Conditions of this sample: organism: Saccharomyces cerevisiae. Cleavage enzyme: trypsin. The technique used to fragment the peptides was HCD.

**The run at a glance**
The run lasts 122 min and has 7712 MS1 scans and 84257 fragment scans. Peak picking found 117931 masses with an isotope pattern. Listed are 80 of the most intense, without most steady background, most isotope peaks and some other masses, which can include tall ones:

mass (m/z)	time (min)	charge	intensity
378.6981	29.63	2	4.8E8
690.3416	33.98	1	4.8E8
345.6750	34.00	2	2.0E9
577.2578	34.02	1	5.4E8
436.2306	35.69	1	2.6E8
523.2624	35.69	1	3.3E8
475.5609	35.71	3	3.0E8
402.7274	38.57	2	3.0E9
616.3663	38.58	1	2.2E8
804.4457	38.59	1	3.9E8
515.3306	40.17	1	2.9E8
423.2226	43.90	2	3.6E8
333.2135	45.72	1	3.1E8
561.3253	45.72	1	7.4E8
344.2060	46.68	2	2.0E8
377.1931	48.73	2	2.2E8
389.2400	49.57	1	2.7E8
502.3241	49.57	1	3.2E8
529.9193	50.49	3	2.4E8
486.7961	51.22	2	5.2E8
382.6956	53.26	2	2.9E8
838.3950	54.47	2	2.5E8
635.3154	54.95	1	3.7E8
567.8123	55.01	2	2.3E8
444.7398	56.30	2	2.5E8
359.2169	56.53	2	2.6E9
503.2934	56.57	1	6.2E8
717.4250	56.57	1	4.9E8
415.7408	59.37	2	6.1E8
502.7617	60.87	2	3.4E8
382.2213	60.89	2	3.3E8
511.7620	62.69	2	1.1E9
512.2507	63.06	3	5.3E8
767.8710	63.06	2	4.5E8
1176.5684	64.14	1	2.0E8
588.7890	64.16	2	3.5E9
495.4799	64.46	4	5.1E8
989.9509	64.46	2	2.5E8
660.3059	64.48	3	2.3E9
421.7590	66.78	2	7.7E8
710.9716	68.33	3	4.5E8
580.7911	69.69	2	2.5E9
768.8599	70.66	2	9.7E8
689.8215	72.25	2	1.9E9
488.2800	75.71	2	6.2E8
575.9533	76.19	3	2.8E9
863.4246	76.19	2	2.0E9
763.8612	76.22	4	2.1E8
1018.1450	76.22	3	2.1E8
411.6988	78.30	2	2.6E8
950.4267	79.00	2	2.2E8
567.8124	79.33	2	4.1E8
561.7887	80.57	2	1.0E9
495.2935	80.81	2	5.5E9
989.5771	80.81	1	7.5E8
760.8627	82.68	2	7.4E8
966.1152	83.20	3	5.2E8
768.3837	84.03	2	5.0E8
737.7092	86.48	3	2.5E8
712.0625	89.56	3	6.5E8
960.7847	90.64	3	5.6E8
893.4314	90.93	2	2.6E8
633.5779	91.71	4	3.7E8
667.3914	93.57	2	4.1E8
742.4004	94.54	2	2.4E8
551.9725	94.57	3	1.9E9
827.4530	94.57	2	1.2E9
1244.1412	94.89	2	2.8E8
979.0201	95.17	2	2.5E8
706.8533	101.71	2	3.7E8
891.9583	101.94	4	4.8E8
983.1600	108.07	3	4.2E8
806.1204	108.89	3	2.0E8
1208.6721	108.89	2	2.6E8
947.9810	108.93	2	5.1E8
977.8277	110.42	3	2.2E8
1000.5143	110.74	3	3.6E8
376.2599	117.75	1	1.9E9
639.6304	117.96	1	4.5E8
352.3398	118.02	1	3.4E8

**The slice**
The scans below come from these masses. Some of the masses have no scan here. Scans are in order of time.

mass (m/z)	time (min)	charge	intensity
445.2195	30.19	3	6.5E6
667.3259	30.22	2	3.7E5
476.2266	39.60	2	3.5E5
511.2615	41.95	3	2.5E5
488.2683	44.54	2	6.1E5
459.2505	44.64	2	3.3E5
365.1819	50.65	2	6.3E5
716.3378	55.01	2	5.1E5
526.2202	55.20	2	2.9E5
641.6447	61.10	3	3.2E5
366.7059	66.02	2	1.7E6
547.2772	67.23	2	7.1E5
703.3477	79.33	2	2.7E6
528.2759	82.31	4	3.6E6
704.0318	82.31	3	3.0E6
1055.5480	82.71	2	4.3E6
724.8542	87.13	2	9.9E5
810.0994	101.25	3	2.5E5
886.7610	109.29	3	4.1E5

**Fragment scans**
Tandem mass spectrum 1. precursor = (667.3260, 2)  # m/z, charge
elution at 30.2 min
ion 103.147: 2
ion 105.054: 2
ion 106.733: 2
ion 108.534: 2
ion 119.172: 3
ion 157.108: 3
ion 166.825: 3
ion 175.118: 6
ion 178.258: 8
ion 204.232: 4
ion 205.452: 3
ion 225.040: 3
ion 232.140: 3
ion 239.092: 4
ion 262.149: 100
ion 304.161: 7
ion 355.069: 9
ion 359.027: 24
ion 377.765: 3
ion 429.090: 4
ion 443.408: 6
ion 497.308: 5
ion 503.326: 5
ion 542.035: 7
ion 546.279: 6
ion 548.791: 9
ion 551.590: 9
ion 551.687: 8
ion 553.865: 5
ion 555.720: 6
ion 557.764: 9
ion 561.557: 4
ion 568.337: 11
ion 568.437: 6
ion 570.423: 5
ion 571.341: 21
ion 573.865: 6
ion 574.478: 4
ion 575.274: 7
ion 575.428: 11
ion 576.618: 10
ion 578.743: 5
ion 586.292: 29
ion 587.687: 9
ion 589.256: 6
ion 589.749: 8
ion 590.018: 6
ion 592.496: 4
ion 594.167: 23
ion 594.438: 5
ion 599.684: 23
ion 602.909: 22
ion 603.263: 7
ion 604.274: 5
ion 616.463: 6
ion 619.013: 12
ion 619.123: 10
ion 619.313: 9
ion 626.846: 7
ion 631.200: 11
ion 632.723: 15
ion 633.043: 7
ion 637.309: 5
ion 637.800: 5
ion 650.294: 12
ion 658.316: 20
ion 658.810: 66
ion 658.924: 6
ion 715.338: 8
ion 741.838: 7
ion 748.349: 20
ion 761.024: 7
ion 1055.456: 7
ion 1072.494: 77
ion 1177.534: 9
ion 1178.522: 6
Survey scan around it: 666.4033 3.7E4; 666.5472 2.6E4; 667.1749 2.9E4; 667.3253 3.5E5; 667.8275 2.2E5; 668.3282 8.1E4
Likeliest peptide: RNLSDEKNDSR
Certainty: 98%
Not ruled out: none
Ions assigned: 175.118 (y1); 262.149 (y2); 619.313 (y5); 748.349 (y6); 1177.534 (y10); 586.292 (b5); 715.338 (b6); 1072.494 (b9); 157.108 (y1-H2O); 658.316 (p-H2O++); 658.810 (p-NH3++)

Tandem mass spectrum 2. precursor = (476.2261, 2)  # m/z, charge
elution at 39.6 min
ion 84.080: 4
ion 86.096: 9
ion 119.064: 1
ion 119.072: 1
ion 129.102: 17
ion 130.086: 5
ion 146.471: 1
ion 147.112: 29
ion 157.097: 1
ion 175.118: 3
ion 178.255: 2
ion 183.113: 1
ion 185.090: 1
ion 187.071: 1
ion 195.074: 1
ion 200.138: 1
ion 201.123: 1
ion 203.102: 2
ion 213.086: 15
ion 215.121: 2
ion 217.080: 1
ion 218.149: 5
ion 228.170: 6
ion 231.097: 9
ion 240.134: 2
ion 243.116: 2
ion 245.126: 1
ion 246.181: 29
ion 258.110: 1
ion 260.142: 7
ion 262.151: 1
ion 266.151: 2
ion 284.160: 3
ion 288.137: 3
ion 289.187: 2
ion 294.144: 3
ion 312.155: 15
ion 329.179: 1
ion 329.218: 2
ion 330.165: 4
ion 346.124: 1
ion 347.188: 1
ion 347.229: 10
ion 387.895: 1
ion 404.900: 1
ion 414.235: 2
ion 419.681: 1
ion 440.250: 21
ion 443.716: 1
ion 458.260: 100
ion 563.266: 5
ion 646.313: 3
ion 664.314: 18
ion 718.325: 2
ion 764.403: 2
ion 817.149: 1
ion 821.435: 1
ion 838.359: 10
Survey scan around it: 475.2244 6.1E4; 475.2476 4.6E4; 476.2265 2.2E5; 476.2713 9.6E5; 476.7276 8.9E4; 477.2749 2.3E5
Likeliest peptide: LC[+71.0371]TSEEAK
Certainty: 90%
Not ruled out: none
Ions assigned: 147.112 (y1); 218.149 (y2); 347.188 (y3); 563.266 (y5); 664.314 (y6); 838.359 (y7); 419.681 (y7++); 288.137 (b2); 129.102 (y1-H2O); 130.086 (y1-NH3); 200.138 (y2-H2O); 201.123 (y2-NH3); 329.179 (y3-H2O); 330.165 (y3-NH3); 260.142 (a2); 346.124 (int. SEE); 84.080 (immonium K-NH3); 86.096 (immonium L/I)

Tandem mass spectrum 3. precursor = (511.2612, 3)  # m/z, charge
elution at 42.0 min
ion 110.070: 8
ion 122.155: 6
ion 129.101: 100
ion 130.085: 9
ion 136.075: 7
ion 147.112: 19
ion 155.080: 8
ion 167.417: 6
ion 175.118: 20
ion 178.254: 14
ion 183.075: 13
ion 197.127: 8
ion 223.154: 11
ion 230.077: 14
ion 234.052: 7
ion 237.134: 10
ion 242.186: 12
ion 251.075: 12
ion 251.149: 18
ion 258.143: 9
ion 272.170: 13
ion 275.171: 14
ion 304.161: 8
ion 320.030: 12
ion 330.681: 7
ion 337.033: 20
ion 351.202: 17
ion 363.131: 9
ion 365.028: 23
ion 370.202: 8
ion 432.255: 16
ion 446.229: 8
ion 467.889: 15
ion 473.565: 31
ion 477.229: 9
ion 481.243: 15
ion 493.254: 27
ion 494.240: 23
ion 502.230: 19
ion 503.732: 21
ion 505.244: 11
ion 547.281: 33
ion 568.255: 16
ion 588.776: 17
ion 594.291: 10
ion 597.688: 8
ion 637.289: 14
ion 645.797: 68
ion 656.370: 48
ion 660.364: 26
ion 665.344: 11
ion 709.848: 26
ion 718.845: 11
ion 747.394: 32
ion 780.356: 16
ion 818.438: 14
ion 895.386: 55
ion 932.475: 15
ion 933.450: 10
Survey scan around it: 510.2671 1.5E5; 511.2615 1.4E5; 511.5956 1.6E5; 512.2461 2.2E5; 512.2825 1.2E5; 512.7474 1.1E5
Likeliest peptide: LKNDENASLDKER
Certainty: 99%
Not ruled out: none
Ions assigned: 175.118 (y1); 304.161 (y2); 432.255 (y3); 547.281 (y4); 660.364 (y5); 330.681 (y5++); 747.394 (y6); 818.438 (y7); 932.475 (y8); 588.776 (y10++); 645.797 (y11++); 709.848 (y12++); 473.565 (y12+++); 242.186 (b2); 493.254 (b9++); 637.289 (y11-NH3++)

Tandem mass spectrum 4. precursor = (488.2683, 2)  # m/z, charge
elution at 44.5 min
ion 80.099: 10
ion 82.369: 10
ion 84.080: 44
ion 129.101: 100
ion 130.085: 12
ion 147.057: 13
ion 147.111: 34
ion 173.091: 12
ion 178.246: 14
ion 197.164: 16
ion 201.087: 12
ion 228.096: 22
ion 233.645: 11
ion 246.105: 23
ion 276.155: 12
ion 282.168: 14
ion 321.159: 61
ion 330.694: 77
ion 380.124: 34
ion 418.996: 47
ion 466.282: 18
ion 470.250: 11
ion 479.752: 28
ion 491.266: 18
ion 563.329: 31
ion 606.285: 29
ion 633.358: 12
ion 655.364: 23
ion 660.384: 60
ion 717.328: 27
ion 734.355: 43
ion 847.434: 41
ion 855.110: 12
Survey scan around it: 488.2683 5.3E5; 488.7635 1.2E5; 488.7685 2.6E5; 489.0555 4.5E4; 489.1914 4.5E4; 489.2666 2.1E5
Likeliest peptide: KLQDAVC[+71.0371]K
Certainty: 90%
Not ruled out: none
Ions assigned: 147.111 (y1); 321.159 (y2); 491.266 (y4); 606.285 (y5); 734.355 (y6); 847.434 (y7); 129.101 (y1-H2O); 130.085 (y1-NH3); 717.328 (y6-NH3); 479.752 (p-NH3++); 84.080 (immonium K-NH3)

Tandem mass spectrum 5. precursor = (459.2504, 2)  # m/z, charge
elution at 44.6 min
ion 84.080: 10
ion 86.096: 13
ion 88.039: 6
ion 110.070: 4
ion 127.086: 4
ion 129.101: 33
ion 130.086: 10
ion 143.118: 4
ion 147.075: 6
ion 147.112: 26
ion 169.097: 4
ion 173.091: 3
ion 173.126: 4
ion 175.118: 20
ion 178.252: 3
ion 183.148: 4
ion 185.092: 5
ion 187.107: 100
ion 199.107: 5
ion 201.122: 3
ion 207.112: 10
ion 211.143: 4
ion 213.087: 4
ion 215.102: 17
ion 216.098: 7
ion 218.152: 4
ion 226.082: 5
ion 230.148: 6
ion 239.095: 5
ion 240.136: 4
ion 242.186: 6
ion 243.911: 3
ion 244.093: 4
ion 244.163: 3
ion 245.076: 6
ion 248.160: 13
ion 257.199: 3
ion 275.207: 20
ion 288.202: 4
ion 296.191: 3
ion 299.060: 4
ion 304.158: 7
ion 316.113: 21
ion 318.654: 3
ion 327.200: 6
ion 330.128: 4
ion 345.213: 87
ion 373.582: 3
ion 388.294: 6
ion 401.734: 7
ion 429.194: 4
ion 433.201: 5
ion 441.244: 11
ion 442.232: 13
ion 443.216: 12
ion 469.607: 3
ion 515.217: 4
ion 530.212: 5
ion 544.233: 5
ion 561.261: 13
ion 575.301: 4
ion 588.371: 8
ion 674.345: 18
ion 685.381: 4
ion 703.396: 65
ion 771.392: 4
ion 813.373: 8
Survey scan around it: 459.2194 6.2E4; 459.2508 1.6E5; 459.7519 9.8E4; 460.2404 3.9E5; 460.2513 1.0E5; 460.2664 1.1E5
Likeliest peptide: DVDEAIKK
Certainty: 99%
Not ruled out: none
Ions assigned: 147.112 (y1); 275.207 (y2); 388.294 (y3); 588.371 (y5); 703.396 (y6); 401.734 (y7++); 215.102 (b2); 330.128 (b3); 530.212 (b5); 771.392 (b7); 129.101 (y1-H2O); 130.086 (y1-NH3); 257.199 (y2-H2O); 685.381 (y6-H2O); 88.039 (a1); 187.107 (a2); 242.186 (int. IK); 245.076 (int. DE); 316.113 (int. DEA); 429.194 (int. DEAI); 84.080 (immonium K-NH3); 86.096 (immonium L/I)

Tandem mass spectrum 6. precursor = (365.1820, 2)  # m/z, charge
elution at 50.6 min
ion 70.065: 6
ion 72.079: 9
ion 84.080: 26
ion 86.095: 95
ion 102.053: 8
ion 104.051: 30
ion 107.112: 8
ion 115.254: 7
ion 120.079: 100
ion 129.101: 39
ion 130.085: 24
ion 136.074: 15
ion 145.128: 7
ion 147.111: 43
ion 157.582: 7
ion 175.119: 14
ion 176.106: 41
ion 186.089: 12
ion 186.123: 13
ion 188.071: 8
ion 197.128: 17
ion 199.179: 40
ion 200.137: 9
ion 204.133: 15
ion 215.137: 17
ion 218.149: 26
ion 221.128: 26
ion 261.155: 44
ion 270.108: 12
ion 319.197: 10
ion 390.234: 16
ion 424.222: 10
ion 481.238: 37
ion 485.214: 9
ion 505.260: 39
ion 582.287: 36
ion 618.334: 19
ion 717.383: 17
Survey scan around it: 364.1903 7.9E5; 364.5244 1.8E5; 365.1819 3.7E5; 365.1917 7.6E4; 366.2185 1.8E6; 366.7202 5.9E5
Likeliest peptide: FTGYGGK
Certainty: 99%
Not ruled out: none
Ions assigned: 147.111 (y1); 204.133 (y2); 261.155 (y3); 424.222 (y4); 481.238 (y5); 582.287 (y6); 129.101 (y1-H2O); 130.085 (y1-NH3); 186.123 (y2-H2O); 221.128 (a2); 84.080 (immonium K-NH3); 120.079 (immonium F); 136.074 (immonium Y)

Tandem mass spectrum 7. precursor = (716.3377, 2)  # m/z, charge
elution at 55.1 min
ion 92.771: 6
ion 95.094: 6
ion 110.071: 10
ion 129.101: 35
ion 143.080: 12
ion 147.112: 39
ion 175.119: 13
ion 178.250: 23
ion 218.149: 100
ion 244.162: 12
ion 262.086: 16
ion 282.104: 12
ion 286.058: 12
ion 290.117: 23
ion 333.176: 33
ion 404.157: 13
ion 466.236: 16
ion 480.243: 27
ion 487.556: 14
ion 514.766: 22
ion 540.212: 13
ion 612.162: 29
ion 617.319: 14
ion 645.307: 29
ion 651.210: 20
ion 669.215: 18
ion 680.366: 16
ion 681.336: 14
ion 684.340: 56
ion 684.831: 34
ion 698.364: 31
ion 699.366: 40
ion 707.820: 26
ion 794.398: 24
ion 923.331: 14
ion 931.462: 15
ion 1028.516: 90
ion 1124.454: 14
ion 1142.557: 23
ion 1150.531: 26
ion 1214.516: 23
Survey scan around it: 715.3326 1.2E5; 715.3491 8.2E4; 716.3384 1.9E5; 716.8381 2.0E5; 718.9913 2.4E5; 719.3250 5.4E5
Likeliest peptide: AAM(ox)NPHNTVFDAK
Certainty: 99%
Not ruled out: none
Ions assigned: 147.112 (y1); 218.149 (y2); 333.176 (y3); 480.243 (y4); 680.366 (y6); 794.398 (y7); 931.462 (y8); 466.236 (y8++); 1028.516 (y9); 514.766 (y9++); 1142.557 (y10); 645.307 (y11++); 143.080 (b2); 290.117 (b3); 404.157 (b4); 1214.516 (b11); 129.101 (y1-H2O); 1150.531 (b11-CH4SO); 684.340 (p-CH4SO++); 707.820 (p-NH3++); 262.086 (int. M(ox)N); 110.071 (immonium H)

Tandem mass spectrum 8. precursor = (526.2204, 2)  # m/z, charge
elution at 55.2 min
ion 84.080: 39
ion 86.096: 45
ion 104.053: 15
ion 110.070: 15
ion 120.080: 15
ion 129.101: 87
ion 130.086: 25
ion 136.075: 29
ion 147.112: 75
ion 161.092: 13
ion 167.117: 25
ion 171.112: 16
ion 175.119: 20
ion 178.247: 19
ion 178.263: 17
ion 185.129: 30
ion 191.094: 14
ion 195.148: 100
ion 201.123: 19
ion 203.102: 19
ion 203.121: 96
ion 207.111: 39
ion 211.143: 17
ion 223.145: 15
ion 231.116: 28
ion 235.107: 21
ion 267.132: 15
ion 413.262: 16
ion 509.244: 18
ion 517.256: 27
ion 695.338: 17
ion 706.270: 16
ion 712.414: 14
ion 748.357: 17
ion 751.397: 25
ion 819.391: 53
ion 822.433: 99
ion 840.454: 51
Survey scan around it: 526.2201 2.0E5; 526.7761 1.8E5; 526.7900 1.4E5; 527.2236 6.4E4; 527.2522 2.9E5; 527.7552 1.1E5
Likeliest peptide: none found

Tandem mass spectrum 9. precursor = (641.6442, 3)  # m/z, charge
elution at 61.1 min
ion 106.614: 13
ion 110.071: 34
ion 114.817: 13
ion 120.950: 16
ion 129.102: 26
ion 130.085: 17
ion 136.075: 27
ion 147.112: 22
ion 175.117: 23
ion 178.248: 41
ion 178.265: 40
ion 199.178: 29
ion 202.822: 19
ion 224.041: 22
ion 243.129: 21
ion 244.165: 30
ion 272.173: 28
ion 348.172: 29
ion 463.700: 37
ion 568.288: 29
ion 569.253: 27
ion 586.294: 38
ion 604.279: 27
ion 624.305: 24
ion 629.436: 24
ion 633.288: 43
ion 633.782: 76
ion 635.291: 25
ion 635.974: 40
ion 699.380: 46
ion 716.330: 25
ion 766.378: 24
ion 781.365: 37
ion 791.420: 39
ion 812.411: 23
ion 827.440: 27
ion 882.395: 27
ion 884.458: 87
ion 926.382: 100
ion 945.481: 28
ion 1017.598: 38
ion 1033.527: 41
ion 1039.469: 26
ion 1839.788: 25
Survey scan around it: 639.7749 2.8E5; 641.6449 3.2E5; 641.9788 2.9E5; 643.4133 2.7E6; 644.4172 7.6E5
Likeliest peptide: IGDHGESTELGQITHSNK
Certainty: 90%
Not ruled out: none
Ions assigned: 147.112 (y1); 243.129 (y4++); 586.294 (y5); 699.380 (y6); 827.440 (y7); 884.458 (y8); 926.382 (b9); 463.700 (b9++); 1039.469 (b10); 129.102 (y1-H2O); 130.085 (y1-NH3); 568.288 (y5-H2O); 635.974 (p-NH3+++); 110.071 (immonium H)

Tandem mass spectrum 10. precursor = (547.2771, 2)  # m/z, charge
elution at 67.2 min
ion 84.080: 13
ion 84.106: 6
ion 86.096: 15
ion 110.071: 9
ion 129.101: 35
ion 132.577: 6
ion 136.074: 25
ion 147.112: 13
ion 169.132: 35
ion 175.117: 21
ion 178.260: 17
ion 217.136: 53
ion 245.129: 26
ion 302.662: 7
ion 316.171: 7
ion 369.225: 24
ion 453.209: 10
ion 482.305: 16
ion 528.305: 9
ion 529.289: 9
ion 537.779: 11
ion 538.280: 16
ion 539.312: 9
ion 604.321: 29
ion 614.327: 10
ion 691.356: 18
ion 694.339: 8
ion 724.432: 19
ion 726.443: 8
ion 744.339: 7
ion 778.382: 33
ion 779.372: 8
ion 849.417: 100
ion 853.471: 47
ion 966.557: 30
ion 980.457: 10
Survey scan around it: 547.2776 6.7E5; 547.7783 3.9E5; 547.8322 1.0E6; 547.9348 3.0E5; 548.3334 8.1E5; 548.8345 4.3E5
Likeliest peptide: LMASSPQFGR
Certainty: 99%
Not ruled out: none
Ions assigned: 175.117 (y1); 604.321 (y5); 302.662 (y5++); 691.356 (y6); 778.382 (y7); 849.417 (y8); 980.457 (y9); 245.129 (b2); 316.171 (b3); 217.136 (a2); 538.280 (p-H2O++); 86.096 (immonium L/I)

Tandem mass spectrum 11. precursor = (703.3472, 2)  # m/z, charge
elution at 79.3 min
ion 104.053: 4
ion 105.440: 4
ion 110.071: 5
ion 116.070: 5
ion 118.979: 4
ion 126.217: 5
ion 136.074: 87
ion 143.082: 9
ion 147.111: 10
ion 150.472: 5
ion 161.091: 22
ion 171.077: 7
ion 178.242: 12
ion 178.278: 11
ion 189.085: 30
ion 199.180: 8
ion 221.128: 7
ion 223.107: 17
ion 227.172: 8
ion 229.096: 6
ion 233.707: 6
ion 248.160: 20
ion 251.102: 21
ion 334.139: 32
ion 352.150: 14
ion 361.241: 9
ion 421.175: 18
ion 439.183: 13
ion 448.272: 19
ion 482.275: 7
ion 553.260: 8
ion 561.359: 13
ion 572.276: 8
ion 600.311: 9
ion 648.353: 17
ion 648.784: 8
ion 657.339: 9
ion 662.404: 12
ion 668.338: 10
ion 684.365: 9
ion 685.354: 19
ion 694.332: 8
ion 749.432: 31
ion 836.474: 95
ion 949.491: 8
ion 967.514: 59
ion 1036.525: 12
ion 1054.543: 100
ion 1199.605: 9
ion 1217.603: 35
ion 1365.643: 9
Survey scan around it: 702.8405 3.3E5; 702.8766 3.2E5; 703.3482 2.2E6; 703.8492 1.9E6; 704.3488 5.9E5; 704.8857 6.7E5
Likeliest peptide: STYSMSSTLSLTK
Certainty: 99%
Not ruled out: none
Ions assigned: 147.111 (y1); 248.160 (y2); 361.241 (y3); 448.272 (y4); 561.359 (y5); 662.404 (y6); 749.432 (y7); 836.474 (y8); 967.514 (y9); 1054.543 (y10); 1217.603 (y11); 189.085 (b2); 352.150 (b3); 439.183 (b4); 949.491 (y9-H2O); 1036.525 (y10-H2O); 1199.605 (y11-H2O); 600.311 (y11-H2O++); 171.077 (b2-H2O); 334.139 (b3-H2O); 421.175 (b4-H2O); 161.091 (a2); 694.332 (p-H2O++); 223.107 (int. YS-CO); 251.102 (int. YS); 104.053 (immonium M); 136.074 (immonium Y)

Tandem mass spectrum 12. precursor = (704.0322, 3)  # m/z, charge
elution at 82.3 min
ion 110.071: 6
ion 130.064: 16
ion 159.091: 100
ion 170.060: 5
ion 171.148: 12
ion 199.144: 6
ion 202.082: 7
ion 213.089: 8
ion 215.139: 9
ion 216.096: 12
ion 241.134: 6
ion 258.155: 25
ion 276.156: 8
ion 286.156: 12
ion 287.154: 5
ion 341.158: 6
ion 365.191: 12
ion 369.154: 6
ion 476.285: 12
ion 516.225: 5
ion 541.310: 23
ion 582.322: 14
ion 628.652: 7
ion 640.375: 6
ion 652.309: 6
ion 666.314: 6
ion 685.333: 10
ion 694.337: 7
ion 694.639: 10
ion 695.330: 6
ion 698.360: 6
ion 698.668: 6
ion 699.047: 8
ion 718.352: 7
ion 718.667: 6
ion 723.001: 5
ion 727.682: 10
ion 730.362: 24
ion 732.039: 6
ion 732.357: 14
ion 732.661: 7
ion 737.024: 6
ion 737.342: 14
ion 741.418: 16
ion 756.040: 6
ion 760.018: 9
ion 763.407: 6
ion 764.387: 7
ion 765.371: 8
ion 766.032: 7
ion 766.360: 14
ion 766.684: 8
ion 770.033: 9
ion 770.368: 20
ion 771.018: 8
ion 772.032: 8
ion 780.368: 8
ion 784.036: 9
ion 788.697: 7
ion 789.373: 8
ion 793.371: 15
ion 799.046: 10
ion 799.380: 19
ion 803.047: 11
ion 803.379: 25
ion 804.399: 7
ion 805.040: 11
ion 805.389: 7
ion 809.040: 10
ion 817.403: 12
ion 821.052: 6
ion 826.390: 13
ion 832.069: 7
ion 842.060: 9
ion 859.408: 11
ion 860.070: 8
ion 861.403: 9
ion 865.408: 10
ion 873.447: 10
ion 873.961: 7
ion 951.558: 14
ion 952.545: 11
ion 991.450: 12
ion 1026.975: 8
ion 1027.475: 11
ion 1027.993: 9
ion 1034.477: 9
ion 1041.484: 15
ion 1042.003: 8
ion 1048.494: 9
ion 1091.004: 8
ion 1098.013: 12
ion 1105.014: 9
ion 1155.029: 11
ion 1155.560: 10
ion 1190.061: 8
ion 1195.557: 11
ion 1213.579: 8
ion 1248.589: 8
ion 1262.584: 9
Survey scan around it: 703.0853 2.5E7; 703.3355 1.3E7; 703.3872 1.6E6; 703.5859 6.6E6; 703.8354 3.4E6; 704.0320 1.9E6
Likeliest peptide: INHLGLDVFNKEPEIDEK
Certainty: 90%
Not ruled out: none
Ions assigned: 276.156 (y2); 730.362 (y6); 859.408 (y7); 1248.589 (y10); 873.447 (y15++); 365.191 (b3); 763.407 (b7); 698.360 (p-NH3+++); 110.071 (immonium H)

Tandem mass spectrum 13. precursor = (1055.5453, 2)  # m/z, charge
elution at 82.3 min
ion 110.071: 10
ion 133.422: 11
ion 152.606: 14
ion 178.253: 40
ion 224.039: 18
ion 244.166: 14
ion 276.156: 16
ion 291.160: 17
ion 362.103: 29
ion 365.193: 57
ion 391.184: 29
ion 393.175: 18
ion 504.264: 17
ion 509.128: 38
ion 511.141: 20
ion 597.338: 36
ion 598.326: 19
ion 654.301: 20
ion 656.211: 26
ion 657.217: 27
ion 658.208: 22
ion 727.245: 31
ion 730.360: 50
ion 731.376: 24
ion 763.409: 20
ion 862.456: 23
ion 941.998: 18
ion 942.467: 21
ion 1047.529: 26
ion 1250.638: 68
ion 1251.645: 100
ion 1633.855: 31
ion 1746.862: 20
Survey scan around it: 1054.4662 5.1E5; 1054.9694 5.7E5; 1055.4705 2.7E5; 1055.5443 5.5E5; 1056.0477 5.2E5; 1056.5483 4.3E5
Same neutral mass as scan 12, at another charge and at about the same time. The peaks in common include scan 12's b3, b7, y2 and y6.
Likeliest peptide: INHLGLDVFNKEPEIDEK
Certainty: 90%
Not ruled out: none
Ions assigned: 276.156 (y2); 391.184 (y3); 504.264 (y4); 730.360 (y6); 941.998 (y16++); 365.193 (b3); 763.409 (b7); 110.071 (immonium H)

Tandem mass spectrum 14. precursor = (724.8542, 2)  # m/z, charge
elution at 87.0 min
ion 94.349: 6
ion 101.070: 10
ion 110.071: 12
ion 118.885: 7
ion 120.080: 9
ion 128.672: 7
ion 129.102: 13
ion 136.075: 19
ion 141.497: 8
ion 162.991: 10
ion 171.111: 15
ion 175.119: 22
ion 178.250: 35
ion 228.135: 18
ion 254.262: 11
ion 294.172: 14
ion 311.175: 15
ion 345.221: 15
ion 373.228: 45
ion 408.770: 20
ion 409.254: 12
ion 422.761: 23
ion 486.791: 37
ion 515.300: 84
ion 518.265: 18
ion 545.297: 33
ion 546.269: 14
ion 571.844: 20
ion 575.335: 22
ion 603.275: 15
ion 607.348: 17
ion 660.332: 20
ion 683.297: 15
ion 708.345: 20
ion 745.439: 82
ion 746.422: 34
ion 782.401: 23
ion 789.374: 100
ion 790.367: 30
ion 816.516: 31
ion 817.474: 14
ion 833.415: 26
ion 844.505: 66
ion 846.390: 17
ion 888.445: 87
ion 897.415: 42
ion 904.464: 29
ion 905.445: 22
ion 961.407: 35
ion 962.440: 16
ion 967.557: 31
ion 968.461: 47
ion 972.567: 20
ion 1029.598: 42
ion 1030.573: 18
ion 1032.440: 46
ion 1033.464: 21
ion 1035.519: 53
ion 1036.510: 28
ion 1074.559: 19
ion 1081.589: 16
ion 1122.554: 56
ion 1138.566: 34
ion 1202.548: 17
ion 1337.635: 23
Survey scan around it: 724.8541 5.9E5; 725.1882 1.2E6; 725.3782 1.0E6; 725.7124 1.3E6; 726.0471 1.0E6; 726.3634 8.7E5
Likeliest peptide: EAKTMVEEDLQR
Certainty: 55%
Not ruled out: none
Ions assigned: 175.119 (y1); 888.445 (y7); 660.332 (b6); 789.374 (b7); 1033.464 (b9); 311.175 (b3-H2O)

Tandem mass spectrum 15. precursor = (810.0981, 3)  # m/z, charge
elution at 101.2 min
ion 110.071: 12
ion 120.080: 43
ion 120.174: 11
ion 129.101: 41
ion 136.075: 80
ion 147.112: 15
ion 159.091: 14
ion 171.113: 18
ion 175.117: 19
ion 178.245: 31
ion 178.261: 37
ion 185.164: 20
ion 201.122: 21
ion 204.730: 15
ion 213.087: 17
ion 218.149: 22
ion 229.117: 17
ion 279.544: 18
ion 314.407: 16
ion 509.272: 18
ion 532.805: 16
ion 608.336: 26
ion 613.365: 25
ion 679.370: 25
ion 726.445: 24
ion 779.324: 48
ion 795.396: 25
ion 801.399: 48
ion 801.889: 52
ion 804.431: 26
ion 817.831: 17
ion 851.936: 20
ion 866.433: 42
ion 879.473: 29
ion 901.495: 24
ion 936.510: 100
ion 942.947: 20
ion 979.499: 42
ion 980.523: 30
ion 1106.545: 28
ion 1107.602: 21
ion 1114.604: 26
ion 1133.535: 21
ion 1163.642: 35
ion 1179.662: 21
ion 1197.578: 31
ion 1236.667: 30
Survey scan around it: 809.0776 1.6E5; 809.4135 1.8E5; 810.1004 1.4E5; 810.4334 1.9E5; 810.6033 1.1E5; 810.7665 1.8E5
Likeliest peptide: LMAGHWVAISGAAGGLGSLAVQYAK
Certainty: 90%
Not ruled out: none
Ions assigned: 147.112 (y1); 218.149 (y2); 509.272 (y4); 608.336 (y5); 679.370 (y6); 936.510 (y9); 1163.642 (y12); 795.396 (b7); 866.433 (b8); 979.499 (b9); 129.101 (y1-H2O); 201.122 (y2-NH3); 804.431 (p-NH3+++); 110.071 (immonium H); 136.075 (immonium Y); 159.091 (immonium W)

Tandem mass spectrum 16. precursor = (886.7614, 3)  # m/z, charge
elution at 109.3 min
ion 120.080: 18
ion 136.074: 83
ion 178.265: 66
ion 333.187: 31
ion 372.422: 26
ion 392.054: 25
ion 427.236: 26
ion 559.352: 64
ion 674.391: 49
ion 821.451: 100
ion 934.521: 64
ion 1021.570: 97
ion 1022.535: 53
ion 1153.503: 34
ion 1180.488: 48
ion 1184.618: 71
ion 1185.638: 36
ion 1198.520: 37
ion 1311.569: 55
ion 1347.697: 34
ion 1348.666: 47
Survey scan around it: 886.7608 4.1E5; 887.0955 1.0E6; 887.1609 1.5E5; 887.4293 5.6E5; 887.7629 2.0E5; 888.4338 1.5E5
Likeliest peptide: ENTDENAHSSLIYYSLFDLIASR
Certainty: 90%
Not ruled out: none
Ions assigned: 333.187 (y3); 559.352 (y5); 674.391 (y6); 821.451 (y7); 934.521 (y8); 1021.570 (y9); 1184.618 (y10); 1347.697 (y11); 1198.520 (b11); 1311.569 (b12); 1180.488 (b11-H2O); 120.080 (immonium F); 136.074 (immonium Y)

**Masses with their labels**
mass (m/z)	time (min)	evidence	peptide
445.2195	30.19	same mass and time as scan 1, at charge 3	RNLSDEKNDSR
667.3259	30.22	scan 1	RNLSDEKNDSR
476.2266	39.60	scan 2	LC[+71.0371]TSEEAK
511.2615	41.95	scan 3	LKNDENASLDKER
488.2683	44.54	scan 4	KLQDAVC[+71.0371]K
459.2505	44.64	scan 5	DVDEAIKK
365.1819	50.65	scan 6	FTGYGGK
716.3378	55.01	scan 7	AAM(ox)NPHNTVFDAK
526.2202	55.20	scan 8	not assigned
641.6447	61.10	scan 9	IGDHGESTELGQITHSNK
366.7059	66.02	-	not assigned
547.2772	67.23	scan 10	LMASSPQFGR
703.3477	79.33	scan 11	STYSMSSTLSLTK
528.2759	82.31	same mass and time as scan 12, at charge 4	INHLGLDVFNKEPEIDEK
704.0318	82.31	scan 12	INHLGLDVFNKEPEIDEK
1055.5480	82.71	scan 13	INHLGLDVFNKEPEIDEK
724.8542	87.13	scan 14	EAKTMVEEDLQR (uncertain)
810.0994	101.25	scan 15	LMAGHWVAISGAAGGLGSLAVQYAK
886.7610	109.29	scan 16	ENTDENAHSSLIYYSLFDLIASR